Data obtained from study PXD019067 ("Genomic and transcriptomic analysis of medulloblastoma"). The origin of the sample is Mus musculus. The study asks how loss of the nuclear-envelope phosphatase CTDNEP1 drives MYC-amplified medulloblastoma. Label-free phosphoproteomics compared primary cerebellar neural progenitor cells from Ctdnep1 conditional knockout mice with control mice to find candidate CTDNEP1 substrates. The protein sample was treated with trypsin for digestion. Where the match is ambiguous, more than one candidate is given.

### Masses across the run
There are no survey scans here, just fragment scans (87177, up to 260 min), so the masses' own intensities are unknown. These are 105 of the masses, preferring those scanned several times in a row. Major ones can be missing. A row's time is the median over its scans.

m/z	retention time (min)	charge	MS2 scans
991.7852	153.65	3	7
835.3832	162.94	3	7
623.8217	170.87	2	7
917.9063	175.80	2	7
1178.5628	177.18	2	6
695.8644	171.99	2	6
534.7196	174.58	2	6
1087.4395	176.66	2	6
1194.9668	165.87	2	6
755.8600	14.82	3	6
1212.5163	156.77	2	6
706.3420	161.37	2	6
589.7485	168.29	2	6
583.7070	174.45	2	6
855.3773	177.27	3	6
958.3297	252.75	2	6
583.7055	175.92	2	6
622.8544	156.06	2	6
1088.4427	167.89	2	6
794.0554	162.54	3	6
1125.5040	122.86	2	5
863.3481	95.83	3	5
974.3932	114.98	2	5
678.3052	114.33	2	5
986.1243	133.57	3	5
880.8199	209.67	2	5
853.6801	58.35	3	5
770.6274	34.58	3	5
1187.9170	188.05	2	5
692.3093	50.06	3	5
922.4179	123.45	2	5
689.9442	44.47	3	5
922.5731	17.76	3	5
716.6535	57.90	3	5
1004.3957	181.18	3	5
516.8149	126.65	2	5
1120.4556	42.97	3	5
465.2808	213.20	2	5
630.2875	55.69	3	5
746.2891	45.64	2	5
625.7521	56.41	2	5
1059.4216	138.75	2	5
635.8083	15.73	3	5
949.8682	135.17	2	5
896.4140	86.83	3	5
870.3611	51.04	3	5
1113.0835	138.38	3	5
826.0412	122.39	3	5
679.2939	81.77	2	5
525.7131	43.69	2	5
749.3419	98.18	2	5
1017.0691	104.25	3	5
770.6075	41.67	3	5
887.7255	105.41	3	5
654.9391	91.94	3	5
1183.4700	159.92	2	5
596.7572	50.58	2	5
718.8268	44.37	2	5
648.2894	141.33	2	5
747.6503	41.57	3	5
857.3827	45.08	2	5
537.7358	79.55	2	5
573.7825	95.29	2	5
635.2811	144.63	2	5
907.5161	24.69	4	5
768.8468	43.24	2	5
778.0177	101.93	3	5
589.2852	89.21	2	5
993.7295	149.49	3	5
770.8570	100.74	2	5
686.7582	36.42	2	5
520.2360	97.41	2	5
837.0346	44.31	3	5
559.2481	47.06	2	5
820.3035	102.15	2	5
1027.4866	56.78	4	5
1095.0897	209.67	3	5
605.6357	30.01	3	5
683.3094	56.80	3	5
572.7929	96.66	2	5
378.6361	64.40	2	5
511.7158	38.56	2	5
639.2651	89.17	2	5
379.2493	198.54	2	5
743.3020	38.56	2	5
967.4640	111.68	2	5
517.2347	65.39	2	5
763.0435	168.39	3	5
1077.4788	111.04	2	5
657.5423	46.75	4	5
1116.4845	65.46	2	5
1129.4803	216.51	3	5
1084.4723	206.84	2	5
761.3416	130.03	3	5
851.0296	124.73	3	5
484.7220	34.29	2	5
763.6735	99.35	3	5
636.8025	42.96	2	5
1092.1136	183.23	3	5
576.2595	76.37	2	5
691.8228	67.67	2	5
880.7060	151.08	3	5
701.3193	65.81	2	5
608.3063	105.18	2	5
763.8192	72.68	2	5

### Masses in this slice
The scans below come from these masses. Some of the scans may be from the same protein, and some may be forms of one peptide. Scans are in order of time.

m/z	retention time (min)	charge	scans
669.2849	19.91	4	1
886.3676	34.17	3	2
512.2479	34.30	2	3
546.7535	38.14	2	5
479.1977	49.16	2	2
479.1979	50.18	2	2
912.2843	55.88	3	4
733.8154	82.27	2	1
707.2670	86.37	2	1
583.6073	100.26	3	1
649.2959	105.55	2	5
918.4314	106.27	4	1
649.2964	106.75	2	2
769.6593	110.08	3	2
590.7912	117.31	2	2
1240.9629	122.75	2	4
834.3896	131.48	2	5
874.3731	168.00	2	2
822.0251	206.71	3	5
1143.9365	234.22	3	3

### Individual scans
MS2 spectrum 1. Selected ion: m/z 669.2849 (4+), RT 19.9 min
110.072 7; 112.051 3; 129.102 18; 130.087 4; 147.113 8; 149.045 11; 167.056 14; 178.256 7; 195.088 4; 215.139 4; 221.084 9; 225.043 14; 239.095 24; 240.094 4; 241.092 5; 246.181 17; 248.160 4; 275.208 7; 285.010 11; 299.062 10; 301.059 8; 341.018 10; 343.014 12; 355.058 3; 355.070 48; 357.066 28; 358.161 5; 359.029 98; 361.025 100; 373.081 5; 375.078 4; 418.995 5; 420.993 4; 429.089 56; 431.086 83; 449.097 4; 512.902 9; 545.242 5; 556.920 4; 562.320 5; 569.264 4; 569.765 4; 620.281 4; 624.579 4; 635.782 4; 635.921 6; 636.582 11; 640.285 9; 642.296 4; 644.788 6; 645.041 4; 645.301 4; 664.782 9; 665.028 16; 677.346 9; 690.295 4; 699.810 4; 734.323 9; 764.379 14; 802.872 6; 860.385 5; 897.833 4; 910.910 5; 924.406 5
Top candidate: QRGS[Phospho]ETDTDSEVHESASDKDSVSK - low; alternatively QRGSET[Phospho]DTDSEVHESASDKDSVSK - very low
The site of the modification is ambiguous.
Source protein: Protein PRRC2C (Prrc2c, Q3TLH4), if the peptide is right
Peak identities (top candidate): immonium H 110.072 | y1-H2O 129.102 | y1-NH3 130.087 | y1 147.113 | parent-H3PO4 4+ 644.788 | parent-H3PO4 4+ M+1 645.041 | y12 2+ 645.301 | parent-H2O 4+ 664.782 | parent-NH3 4+ 665.028 | y15 2+ 802.872 | y16 2+ 860.385 | y17 2+ 910.910

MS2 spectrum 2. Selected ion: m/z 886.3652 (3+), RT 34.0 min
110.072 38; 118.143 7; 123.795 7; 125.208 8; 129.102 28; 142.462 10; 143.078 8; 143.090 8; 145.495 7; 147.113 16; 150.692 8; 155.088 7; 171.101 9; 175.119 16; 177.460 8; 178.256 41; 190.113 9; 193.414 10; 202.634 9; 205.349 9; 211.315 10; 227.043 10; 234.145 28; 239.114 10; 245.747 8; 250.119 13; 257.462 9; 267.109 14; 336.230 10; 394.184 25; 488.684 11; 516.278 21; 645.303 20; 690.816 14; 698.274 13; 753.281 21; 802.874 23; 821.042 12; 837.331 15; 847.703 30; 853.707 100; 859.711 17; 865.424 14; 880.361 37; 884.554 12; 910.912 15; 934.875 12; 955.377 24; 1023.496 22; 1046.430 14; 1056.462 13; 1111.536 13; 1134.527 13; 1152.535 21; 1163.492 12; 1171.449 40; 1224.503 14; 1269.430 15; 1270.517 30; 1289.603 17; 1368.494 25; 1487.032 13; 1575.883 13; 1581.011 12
Top candidate: [Gln->pyro-Glu]-QRGS[Phospho]ETDTDSEVHESASDKDSVSK - high; alternatively [Gln->pyro-Glu]-QRGSET[Phospho]DTDSEVHESASDKDSVSK - very low
The site of the modification is ambiguous.
Source protein: Protein PRRC2C (Prrc2c, Q3TLH4)
Peak identities (top candidate): immonium H 110.072 | y1-H2O 129.102 | y1 147.113 | y2 234.145 | internal HE-CO 239.114 | internal HE 267.109 | b4-H3PO4 394.184 | y12 2+ 645.303 | b13 2+ 753.281 | y15 2+ 802.874 | parent-H3PO4 3+ 853.707 | y8 865.424 | parent-H2O 3+ 880.361 | y17 2+ 910.912 | b9-H3PO4 955.377 | y10 1023.496 | y11-H2O 1134.527 | y11 1152.535 | b22-H3PO4 2+ 1163.492 | b11-H3PO4 1171.449 | b11 1269.430 | b12-H3PO4 1270.517 | y12 1289.603 | b12 1368.494

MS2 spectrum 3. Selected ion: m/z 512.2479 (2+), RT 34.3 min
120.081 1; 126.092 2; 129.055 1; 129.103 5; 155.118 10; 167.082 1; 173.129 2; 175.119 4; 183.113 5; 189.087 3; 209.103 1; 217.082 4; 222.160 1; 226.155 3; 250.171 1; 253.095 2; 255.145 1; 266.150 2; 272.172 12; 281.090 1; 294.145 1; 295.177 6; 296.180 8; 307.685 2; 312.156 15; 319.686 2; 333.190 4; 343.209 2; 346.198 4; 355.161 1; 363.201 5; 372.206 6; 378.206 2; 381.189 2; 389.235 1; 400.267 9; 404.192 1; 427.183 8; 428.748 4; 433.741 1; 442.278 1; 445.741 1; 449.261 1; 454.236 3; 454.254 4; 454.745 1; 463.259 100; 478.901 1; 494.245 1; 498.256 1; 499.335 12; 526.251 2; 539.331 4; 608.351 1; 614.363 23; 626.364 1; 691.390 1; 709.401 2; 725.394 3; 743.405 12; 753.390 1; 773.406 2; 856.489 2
Top candidate: S[Phospho]LEDVKPR - very high
Source protein: Protein PRRC2C (Prrc2c, Q3TLH4)
Peak identities: y1 175.119 | b2-H3PO4 183.113 | internal KP 226.155 | y4 2+ 250.171 | a2 253.095 | y2-NH3 255.145 | y2 272.172 | b2 281.090 | y5 2+ 307.685 | b3-H3PO4 312.156 | y6-H2O 2+ 363.201 | y6 2+ 372.206 | y3 400.267 | b4-H3PO4 427.183 | y7 2+ 428.748 | parent-H3PO4 2+ 463.259 | y4 499.335 | b5-H3PO4 526.251 | y5 614.363 | y6-H2O 725.394 | y6 743.405 | y7 856.489

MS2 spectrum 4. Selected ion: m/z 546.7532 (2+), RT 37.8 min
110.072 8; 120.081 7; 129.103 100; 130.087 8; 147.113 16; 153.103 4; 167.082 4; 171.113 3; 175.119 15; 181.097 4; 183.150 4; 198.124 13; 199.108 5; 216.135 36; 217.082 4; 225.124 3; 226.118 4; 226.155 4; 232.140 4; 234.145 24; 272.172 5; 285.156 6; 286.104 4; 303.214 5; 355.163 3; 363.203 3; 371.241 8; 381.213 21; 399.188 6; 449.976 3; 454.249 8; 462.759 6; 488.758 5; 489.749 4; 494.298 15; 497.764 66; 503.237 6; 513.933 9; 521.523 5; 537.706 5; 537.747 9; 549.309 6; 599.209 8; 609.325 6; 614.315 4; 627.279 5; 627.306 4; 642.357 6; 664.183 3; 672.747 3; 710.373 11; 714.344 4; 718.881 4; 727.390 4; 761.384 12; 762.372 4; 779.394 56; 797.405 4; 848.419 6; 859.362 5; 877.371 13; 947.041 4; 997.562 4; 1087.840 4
Top candidate: SKS[Phospho]TDIFSK - very high
Source protein: Protein NEDD1 (Nedd1, P33215)
Peak identities: immonium F 120.081 | y1-H2O 129.103 | y1-NH3 130.087 | y1 147.113 | b2-H2O 198.124 | b2-NH3 199.108 | b2 216.135 | internal TD 217.082 | y2 234.145 | b3-H3PO4 285.156 | y3-H2O 363.203 | y3 381.213 | y8-H3PO4 2+ 454.249 | y4 494.298 | parent-H3PO4 2+ 497.764 | y8 2+ 503.237 | parent-H2O 2+ 537.747 | b5 599.209 | y5 609.325 | b6-H3PO4 614.315 | y6 710.373 | b7-H3PO4 761.384 | y7-H3PO4 779.394 | b8-H3PO4 848.419 | b7 859.362 | y7 877.371

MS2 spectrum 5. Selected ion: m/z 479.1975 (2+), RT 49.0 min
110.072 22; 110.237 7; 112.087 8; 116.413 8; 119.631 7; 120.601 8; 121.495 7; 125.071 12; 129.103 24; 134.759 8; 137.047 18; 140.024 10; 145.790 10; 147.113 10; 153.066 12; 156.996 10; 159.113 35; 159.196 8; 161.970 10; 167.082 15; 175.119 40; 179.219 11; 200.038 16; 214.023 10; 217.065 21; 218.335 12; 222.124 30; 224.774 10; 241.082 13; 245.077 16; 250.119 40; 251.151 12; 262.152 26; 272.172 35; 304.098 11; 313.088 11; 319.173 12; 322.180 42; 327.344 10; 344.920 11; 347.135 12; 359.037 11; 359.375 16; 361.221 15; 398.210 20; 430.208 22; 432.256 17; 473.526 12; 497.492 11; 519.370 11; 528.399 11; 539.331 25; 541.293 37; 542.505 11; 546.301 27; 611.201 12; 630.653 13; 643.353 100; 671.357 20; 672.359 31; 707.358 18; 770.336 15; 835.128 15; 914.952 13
Top candidate: S[Phospho]M[Oxidation]PNLGSR - very high
Source protein: Adhesion G protein-coupled receptor L3 (Adgrl3, Q80TS3)
Peak identities: immonium R-NH3 112.087 | y1 175.119 | b2-H3PO4 217.065 | y2 262.152 | y3 319.173 | y6 2+ 322.180 | parent-H3PO4 2+ 430.208 | y4 432.256 | y5 546.301 | y6 643.353

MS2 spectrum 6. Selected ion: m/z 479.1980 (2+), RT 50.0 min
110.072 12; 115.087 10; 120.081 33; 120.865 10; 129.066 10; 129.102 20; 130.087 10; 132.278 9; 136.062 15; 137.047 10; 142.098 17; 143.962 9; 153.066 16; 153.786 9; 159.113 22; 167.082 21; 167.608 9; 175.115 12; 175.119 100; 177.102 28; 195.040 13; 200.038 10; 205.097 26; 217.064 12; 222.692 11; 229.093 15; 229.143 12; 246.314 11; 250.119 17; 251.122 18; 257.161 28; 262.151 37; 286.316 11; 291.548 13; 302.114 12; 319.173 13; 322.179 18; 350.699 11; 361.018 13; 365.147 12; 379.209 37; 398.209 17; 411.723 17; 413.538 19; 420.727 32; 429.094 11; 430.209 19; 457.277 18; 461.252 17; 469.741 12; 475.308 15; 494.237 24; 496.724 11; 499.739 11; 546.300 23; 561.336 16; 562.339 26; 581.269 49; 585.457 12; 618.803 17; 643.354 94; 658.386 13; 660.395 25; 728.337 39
Same precursor as scan 5. Recurring here: scan 5's y1, y2, y3, y5, y6 and y6 2+.
Top candidate: S[Phospho]M[Oxidation]PNLGSR - very high
Source protein: Adhesion G protein-coupled receptor L3 (Adgrl3, Q80TS3)
Peak identities: y1 175.119 | b2-H3PO4 217.064 | y2 262.151 | y3 319.173 | y6 2+ 322.179 | parent-H3PO4 2+ 430.209 | y5 546.300 | y6 643.354

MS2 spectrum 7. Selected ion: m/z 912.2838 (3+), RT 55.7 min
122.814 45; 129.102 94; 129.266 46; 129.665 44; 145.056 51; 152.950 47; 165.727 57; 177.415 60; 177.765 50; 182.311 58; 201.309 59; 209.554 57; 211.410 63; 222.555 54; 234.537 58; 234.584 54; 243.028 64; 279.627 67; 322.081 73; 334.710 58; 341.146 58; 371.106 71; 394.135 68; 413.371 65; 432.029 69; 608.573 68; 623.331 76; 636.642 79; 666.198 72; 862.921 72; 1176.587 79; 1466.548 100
Top candidate: no peptide assigned

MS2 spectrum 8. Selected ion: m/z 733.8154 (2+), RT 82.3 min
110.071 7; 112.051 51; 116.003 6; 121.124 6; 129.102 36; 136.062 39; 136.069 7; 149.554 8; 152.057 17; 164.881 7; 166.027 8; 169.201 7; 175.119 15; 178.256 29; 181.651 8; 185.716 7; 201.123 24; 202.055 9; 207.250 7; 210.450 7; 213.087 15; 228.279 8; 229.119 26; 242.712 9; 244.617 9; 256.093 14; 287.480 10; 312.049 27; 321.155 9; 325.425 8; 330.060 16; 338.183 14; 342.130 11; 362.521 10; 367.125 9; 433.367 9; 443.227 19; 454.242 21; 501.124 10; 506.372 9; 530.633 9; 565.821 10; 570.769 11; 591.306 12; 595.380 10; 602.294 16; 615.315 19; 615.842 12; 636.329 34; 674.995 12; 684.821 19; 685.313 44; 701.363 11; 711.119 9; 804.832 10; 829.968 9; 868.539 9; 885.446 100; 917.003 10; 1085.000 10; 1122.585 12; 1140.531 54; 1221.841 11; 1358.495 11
Top candidate: VEGS[Phospho]EPSVTYYR - very high
Source protein: Cytochrome b5 type B (Cyb5b, Q9CQX2)
Peak identities: y1 175.119 | a2 201.123 | b2 229.119 | y2-NH3 321.155 | y2 338.183 | y7 2+ 443.227 | y10-H3PO4 2+ 570.769 | y4 602.294 | parent-H3PO4 2+ 684.821 | y5 701.363 | y7 885.446 | y10-H3PO4 1140.531

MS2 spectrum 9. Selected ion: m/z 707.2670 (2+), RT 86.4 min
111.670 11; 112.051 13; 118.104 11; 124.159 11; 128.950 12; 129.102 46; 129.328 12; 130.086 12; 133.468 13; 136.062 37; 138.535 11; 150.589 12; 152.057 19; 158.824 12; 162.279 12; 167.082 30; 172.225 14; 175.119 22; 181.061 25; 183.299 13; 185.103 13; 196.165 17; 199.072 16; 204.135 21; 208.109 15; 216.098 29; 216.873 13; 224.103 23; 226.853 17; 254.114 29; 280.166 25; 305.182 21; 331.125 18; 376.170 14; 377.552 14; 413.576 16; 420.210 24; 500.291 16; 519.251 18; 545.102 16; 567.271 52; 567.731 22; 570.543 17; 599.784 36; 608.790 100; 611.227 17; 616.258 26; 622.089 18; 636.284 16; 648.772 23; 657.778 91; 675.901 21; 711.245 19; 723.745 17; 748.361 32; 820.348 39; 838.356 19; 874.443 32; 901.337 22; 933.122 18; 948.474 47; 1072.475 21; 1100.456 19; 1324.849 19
Top candidate: SQDFS[Phospho]SFDDTGK - low; alternatively SQDFSS[Phospho]FDDTGK - low
The site of the modification is ambiguous.
Source protein: Protein NEDD1 (Nedd1, P33215)
Peak identities (top candidate): y1-H2O 129.102 | y1-NH3 130.086 | b2-NH3 199.072 | y2 204.135 | b2 216.098 | y3 305.182 | b3 331.125 | y7-H2O 2+ 376.170 | y4 420.210 | y8-H3PO4 838.356 | y10-H3PO4 1100.456

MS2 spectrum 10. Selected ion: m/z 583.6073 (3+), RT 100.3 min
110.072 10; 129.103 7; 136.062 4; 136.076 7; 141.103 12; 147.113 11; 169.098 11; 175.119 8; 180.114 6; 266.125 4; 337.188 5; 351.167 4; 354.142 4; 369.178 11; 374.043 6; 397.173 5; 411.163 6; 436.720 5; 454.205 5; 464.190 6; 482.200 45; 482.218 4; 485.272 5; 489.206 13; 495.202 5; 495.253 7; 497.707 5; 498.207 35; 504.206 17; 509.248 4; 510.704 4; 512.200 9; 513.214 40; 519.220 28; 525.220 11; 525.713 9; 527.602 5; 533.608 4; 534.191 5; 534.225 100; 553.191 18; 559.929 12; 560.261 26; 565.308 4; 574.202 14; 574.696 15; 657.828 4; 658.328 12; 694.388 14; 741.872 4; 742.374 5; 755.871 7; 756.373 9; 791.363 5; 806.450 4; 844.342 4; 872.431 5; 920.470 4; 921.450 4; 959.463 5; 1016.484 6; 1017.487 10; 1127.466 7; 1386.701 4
Top candidate: APS[Phospho]VANIGSHC[Carbamidomethyl]DLSLK - high
Source protein: Filamin-A (Flna, Q8BTM8)
Peak identities: immonium H 110.072 | y1-H2O 129.103 | a2 141.103 | y1 147.113 | b2 169.098 | b4-H3PO4 337.188 | y7 2+ 436.720 | y15 3+ 559.929 | y12 2+ 657.828 | y14-H3PO4 2+ 741.872 | y14-H3PO4 2+ M+1 742.374 | y7 872.431 | y8 959.463 | y9 1016.484

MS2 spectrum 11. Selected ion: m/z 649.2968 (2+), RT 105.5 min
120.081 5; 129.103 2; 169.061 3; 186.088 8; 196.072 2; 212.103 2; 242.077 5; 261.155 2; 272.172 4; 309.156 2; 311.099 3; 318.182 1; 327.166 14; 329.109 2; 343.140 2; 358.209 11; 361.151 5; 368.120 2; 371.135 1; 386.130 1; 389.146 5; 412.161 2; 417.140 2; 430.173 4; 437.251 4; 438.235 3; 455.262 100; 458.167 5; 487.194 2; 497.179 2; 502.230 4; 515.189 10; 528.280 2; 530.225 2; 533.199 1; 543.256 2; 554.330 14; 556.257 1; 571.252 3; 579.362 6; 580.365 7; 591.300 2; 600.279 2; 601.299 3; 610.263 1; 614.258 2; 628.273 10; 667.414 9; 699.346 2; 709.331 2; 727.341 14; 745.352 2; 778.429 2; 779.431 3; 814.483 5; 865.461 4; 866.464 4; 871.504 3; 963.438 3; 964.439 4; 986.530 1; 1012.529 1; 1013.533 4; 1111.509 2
Top candidate: GSS[Phospho]DGFIVPPNK - high
Source protein: Adhesion G protein-coupled receptor L3 (Adgrl3, Q80TS3)
Peak identities: immonium F 120.081 | y1-H2O 129.103 | internal PN 212.103 | y2 261.155 | internal PPN 309.156 | internal GFI 318.182 | b4-H3PO4 329.109 | y3 358.209 | b5-H3PO4 386.130 | y4-H2O 437.251 | y4-NH3 438.235 | y4 455.262 | y10-H3PO4 2+ 528.280 | b6-H3PO4 533.199 | y5 554.330 | y6 667.414 | b8-H3PO4 745.352 | y7 814.483 | y8 871.504 | y9 986.530

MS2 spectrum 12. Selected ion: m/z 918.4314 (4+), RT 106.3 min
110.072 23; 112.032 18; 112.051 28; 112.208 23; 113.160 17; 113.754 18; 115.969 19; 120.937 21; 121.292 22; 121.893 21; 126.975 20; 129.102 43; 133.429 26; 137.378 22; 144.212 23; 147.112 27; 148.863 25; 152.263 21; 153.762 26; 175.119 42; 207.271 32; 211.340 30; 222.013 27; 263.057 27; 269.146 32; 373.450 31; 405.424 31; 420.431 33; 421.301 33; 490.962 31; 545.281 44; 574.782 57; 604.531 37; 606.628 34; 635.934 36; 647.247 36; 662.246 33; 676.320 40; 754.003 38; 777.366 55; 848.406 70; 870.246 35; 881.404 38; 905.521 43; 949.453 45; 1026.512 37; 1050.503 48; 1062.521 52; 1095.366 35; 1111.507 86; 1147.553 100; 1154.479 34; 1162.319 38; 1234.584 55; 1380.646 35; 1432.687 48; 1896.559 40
Top candidate: QHSNPGHAGPFPVVS[Phospho]AHNPINPTSPTTATMANANR - low; alternatively QHS[Phospho]NPGHAGPFPVVSAHNPINPTSPTTATMANANR - low
The site of the modification is ambiguous.
Source protein: E3 ubiquitin-protein ligase TRIM33 (Trim33, Q99PP7)
Peak identities (top candidate): immonium H 110.072 | y1 175.119 | y5 545.281 | y6 676.320 | y7 777.366 | y8 848.406 | y9 949.453 | y10 1050.503 | b21-NH3 2+ 1111.507 | y11 1147.553 | y12 1234.584 | y14 1432.687

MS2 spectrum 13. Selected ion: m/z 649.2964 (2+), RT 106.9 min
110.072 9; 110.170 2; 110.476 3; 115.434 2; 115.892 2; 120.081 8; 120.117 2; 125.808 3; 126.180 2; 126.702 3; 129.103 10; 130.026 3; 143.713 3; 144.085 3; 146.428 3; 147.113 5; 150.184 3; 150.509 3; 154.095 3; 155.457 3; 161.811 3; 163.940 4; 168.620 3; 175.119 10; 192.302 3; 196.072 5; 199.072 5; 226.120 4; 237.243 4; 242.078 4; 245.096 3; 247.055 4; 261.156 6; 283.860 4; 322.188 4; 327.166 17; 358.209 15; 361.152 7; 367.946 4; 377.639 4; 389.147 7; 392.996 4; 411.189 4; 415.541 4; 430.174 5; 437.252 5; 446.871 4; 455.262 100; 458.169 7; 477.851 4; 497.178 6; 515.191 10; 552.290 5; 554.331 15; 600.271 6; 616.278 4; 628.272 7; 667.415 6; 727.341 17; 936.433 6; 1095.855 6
Same precursor as scan 11. Shared peaks include scan 11's y2, y3, y4, y5 and y6.
Top candidate: GSS[Phospho]DGFIVPPNK - moderate; alternatively GS[Phospho]SDGFIVPPNK - very low
The site of the modification is ambiguous.
Source protein: Adhesion G protein-coupled receptor L3 (Adgrl3, Q80TS3)
Peak identities (top candidate): immonium F 120.081 | y1-H2O 129.103 | y1 147.113 | y2 261.156 | y3 358.209 | y4-H2O 437.252 | y4 455.262 | y5 554.331 | y6 667.415

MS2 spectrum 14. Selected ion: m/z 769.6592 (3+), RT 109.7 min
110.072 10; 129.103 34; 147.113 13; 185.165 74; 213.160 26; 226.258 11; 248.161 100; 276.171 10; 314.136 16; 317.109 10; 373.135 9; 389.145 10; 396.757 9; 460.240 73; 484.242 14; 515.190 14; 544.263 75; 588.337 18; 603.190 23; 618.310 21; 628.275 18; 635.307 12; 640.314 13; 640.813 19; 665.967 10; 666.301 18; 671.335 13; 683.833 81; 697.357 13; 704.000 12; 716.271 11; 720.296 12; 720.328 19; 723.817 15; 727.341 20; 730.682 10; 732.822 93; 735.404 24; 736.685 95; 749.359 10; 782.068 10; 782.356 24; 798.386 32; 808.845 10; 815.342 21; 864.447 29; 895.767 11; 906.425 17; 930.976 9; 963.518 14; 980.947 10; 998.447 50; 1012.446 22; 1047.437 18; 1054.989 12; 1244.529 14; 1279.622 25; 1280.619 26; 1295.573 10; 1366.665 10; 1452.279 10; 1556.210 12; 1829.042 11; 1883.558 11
Top candidate: GSS[Phospho]DGFIVPPNKDGAS[Phospho]PEGTSK - low; alternatively GS[Phospho]SDGFIVPPNKDGAS[Phospho]PEGTSK - low
The site of the modification is ambiguous.
Source protein: Adhesion G protein-coupled receptor L3 (Adgrl3, Q80TS3)
Peak identities (top candidate): y1-H2O 129.103 | y1 147.113 | y6 618.310 | y13-H3PO4 2+ 635.307 | y14-H3PO4 2+ 683.833 | y14-H2O 2+ 723.817 | y14 2+ 732.822 | y15 2+ 782.356 | y14-H3PO4 1366.665

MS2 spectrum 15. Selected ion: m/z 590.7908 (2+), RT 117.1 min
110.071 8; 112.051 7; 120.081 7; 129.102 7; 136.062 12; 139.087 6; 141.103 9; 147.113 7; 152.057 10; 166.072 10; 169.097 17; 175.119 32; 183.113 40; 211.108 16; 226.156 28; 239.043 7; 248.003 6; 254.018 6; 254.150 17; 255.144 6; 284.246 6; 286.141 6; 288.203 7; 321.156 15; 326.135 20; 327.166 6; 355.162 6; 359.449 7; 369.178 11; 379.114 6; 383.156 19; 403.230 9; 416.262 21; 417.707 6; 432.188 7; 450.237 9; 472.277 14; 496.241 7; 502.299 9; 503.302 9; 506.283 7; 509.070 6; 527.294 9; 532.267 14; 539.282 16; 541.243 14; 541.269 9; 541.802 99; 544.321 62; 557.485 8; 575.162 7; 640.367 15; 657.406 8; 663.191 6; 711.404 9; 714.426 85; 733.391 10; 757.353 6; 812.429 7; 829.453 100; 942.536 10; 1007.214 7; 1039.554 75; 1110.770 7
Top candidate: AS[Phospho]LDGLQQLR - very high
Source protein: TBC1 domain family member 25 (Tbc1d25, A1A5B6)
Peak identities: y1 175.119 | b2 239.043 | b3-H3PO4 254.150 | internal LDG 286.141 | y2 288.203 | b4-H3PO4 369.178 | y3 416.262 | y9-H3PO4 2+ 506.283 | y4-NH3 527.294 | b6-H3PO4 539.282 | parent-H3PO4 2+ 541.802 | y4 544.321 | y5 657.406 | y6 714.426 | y7-NH3 812.429 | y7 829.453 | y8 942.536

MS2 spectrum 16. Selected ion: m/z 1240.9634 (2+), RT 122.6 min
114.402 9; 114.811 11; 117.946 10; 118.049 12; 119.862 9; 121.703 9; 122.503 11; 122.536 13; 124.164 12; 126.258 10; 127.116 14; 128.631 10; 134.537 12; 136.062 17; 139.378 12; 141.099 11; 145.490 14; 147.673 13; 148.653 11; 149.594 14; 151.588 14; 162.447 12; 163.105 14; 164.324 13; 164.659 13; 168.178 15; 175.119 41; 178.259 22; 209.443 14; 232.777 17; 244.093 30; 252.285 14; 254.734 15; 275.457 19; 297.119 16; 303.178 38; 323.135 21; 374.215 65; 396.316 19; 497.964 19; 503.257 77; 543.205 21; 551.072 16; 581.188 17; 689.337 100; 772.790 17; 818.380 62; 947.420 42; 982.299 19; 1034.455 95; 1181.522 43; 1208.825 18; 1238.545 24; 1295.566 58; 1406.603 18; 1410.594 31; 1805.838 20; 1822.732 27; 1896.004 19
Top candidate: ETQDSGS[Phospho]GNDDGGFSEEWEAQR - moderate; alternatively ETQDS[Phospho]GSGNDDGGFSEEWEAQR - very low; alternatively ET[Phospho]QDSGSGNDDGGFSEEWEAQR - very low
The site of the modification is ambiguous.
Source protein: Presenilin-1 (Psen1, P49769)
Peak identities (top candidate): y1 175.119 | internal QD 244.093 | y2 303.178 | y3 374.215 | y4 503.257 | b5-H2O 543.205 | y5 689.337 | y6 818.380 | y7 947.420 | y8 1034.455 | y9 1181.522 | y10 1238.545 | y11 1295.566 | y12 1410.594 | y17-H3PO4 1822.732

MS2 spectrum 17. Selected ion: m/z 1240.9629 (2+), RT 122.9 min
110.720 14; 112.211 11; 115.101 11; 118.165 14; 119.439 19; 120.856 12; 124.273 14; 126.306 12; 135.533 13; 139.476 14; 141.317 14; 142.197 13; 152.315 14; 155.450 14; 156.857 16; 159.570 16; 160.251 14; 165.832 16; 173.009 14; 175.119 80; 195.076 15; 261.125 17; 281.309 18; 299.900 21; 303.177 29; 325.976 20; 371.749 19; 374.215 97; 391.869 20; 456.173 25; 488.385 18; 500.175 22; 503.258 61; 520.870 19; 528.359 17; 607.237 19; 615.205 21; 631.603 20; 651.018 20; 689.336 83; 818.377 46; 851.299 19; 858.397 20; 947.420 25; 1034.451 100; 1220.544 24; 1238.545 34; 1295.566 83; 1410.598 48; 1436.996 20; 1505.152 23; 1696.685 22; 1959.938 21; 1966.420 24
Top candidate: ETQDS[Phospho]GSGNDDGGFSEEWEAQR - low; alternatively ETQDSGS[Phospho]GNDDGGFSEEWEAQR - very low; alternatively ET[Phospho]QDSGSGNDDGGFSEEWEAQR - very low
The site of the modification is ambiguous.
Source protein: Presenilin-1 (Psen1, P49769)
Peak identities (top candidate): y1 175.119 | y2 303.177 | y3 374.215 | b4-H2O 456.173 | y4 503.258 | y5 689.336 | y6 818.377 | y7 947.420 | y8 1034.451 | y10-H2O 1220.544 | y10 1238.545 | y11 1295.566 | y12 1410.598 | y15 1696.685

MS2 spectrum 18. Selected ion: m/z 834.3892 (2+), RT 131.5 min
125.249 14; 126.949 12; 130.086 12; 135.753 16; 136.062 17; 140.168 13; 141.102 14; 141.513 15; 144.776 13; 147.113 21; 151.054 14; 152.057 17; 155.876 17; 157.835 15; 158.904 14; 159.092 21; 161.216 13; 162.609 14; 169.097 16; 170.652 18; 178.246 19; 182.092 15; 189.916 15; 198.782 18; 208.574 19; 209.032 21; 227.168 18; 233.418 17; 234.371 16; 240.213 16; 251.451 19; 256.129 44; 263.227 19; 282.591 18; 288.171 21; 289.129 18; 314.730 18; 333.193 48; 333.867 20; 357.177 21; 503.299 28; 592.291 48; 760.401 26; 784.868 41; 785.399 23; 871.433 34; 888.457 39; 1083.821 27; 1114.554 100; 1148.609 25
Top candidate: VSSLS[Phospho]PEQEQGLWK - high
Source protein: Protein FAM76B (Fam76b, Q80XP8)
Peak identities: y1-NH3 130.086 | y1 147.113 | immonium W 159.092 | b2-H2O 169.097 | b3-H2O 256.129 | y2 333.193 | y4 503.299 | y10-H3PO4 2+ 592.291 | y6 760.401 | parent-H3PO4 2+ 785.399 | y7-NH3 871.433 | y7 888.457 | y9 1114.554

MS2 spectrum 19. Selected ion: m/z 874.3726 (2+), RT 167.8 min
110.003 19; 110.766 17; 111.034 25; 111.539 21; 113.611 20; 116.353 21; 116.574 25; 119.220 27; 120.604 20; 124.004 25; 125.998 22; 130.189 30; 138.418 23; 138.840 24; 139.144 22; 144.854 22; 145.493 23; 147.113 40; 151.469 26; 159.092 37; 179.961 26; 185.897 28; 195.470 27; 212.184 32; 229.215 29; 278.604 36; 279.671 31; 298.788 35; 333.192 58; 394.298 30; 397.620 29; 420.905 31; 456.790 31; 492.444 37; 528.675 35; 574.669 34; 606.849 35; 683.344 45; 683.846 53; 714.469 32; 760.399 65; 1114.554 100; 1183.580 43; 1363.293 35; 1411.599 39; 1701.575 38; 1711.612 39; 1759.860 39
Compared with scan 18, the neutral mass is about 79.97 Da heavier. The peaks in common include that scan's y1, y2, y6 and y9.
Top candidate: VS[Phospho]SLS[Phospho]PEQEQGLWK - moderate; alternatively VSS[Phospho]LS[Phospho]PEQEQGLWK - very low
The site of the modification is ambiguous.
Source protein: Protein FAM76B (Fam76b, Q80XP8)
Peak identities (top candidate): y1 147.113 | immonium W 159.092 | y2 333.192 | y6 760.399 | y9 1114.554 | y10-H3PO4 1183.580

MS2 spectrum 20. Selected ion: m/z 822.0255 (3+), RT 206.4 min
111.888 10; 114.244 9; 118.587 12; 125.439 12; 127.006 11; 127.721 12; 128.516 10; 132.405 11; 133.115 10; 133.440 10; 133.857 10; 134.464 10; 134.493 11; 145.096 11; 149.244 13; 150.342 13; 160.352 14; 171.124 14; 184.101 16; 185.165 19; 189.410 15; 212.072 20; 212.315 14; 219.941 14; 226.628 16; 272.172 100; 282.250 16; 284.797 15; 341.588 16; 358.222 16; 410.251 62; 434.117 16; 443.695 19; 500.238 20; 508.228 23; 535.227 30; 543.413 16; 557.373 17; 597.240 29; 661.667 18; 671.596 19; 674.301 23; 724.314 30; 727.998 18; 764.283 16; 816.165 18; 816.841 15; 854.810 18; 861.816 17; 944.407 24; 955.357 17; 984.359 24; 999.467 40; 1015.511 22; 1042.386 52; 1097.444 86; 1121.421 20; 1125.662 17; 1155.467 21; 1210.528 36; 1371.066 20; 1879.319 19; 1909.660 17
Top candidate: GRLT[Phospho]PS[Phospho]PDIIVLSDNEASS[Phospho]PR - high; alternatively GRLT[Phospho]PS[Phospho]PDIIVLSDNEAS[Phospho]SPR - very low
The site of the modification is ambiguous.
Source protein: Transcriptional repressor p66-beta (Gatad2b, Q8VHR5)
Peak identities (top candidate): y2 272.172 | b4-H3PO4 410.251 | b8-H3PO4 2+ 443.695 | b9-H3PO4 2+ 500.238 | b4 508.228 | y5 597.240 | b6-H3PO4 674.301 | y9-H3PO4 944.407 | y8 955.357 | b8 984.359 | b9-H3PO4 999.467 | y9 1042.386 | b9 1097.444 | y10 1155.467 | b10 1210.528

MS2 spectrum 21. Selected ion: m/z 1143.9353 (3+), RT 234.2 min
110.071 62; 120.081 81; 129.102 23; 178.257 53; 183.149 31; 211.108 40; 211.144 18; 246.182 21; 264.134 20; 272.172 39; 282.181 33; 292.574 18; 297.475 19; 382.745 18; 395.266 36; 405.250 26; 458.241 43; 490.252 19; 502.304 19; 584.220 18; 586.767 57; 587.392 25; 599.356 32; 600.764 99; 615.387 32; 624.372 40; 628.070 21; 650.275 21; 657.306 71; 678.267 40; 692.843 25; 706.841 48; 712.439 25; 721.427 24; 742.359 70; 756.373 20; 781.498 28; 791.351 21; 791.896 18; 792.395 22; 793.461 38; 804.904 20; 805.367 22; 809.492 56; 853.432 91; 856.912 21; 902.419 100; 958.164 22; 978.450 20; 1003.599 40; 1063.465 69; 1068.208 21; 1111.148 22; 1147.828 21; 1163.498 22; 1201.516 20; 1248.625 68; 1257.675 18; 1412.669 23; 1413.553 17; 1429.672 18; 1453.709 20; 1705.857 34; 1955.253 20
Top candidate: TQPLALPPPPPPPLPLPPPPS[Phospho]PPLADEQPEPR - high
Source protein: Choline kinase alpha (Chka, O54804)
Peak identities: y2 272.172 | internal PLA 282.181 | internal PLAL 395.266 | internal LPPP 405.250 | internal PPPPL 502.304 | internal PPPPPL 599.356 | internal PPPLPL 615.387 | b6 624.372 | b7 721.427 | y14-H3PO4 2+ 756.373 | y15-H3PO4 2+ 804.904 | y14 2+ 805.367 | y16-H3PO4 2+ 853.432 | y16 2+ 902.419 | y11 1248.625 | y24-H3PO4 2+ 1257.675 | y16-H3PO4 1705.857

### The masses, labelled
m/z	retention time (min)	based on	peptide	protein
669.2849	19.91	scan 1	QRGS[Phospho]ETDTDSEVHESASDKDSVSK (only a guess)	Prrc2c, if the peptide is right
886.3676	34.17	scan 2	[Gln->pyro-Glu]-QRGS[Phospho]ETDTDSEVHESASDKDSVSK (site uncertain)	Prrc2c
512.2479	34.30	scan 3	S[Phospho]LEDVKPR	Prrc2c
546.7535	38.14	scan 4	SKS[Phospho]TDIFSK	Nedd1
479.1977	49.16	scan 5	S[Phospho]M[Oxidation]PNLGSR	Adgrl3
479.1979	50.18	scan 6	S[Phospho]M[Oxidation]PNLGSR	Adgrl3
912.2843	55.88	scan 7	unknown	-
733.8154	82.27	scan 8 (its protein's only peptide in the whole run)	VEGS[Phospho]EPSVTYYR	Cyb5b (rests on one peptide)
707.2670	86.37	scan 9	SQDFS[Phospho]SFDDTGK (site uncertain)	Nedd1
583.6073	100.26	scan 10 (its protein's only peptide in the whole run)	APS[Phospho]VANIGSHC[Carbamidomethyl]DLSLK	Flna (rests on one peptide)
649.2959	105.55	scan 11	GSS[Phospho]DGFIVPPNK	Adgrl3
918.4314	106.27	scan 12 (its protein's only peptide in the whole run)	QHSNPGHAGPFPVVS[Phospho]AHNPINPTSPTTATMANANR (site uncertain)	Trim33 (rests on one peptide)
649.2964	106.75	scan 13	GSS[Phospho]DGFIVPPNK (site uncertain)	Adgrl3
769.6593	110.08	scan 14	GSS[Phospho]DGFIVPPNKDGAS[Phospho]PEGTSK (site uncertain)	Adgrl3
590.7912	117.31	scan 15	AS[Phospho]LDGLQQLR	Tbc1d25
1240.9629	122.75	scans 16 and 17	ETQDSGS[Phospho]GNDDGGFSEEWEAQR (site uncertain)	Psen1
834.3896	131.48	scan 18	VSSLS[Phospho]PEQEQGLWK	Fam76b
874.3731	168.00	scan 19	VS[Phospho]SLS[Phospho]PEQEQGLWK (site uncertain)	Fam76b
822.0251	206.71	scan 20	GRLT[Phospho]PS[Phospho]PDIIVLSDNEASS[Phospho]PR (site uncertain)	Gatad2b
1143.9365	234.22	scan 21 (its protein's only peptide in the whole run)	TQPLALPPPPPPPLPLPPPPS[Phospho]PPLADEQPEPR	Chka (rests on one peptide)

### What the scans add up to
- Scans 2 and 3: 2 peptides of Protein PRRC2C (Prrc2c, Q3TLH4). These scans cover residues 853-860 and 1233-1256 of its 2846 residues. Scan 1 may belong here too.
- Scans 4 and 9: 2 peptides of Protein NEDD1 (Nedd1, P33215). These scans cover residues 377-385 and 392-403 of its 660 residues.
- Scans 5, 6, 11, 13 and 14: 3 peptides of Adhesion G protein-coupled receptor L3 (Adgrl3, Q80TS3). These scans cover residues 1485-1492 and 1507-1528 of its 1537 residues.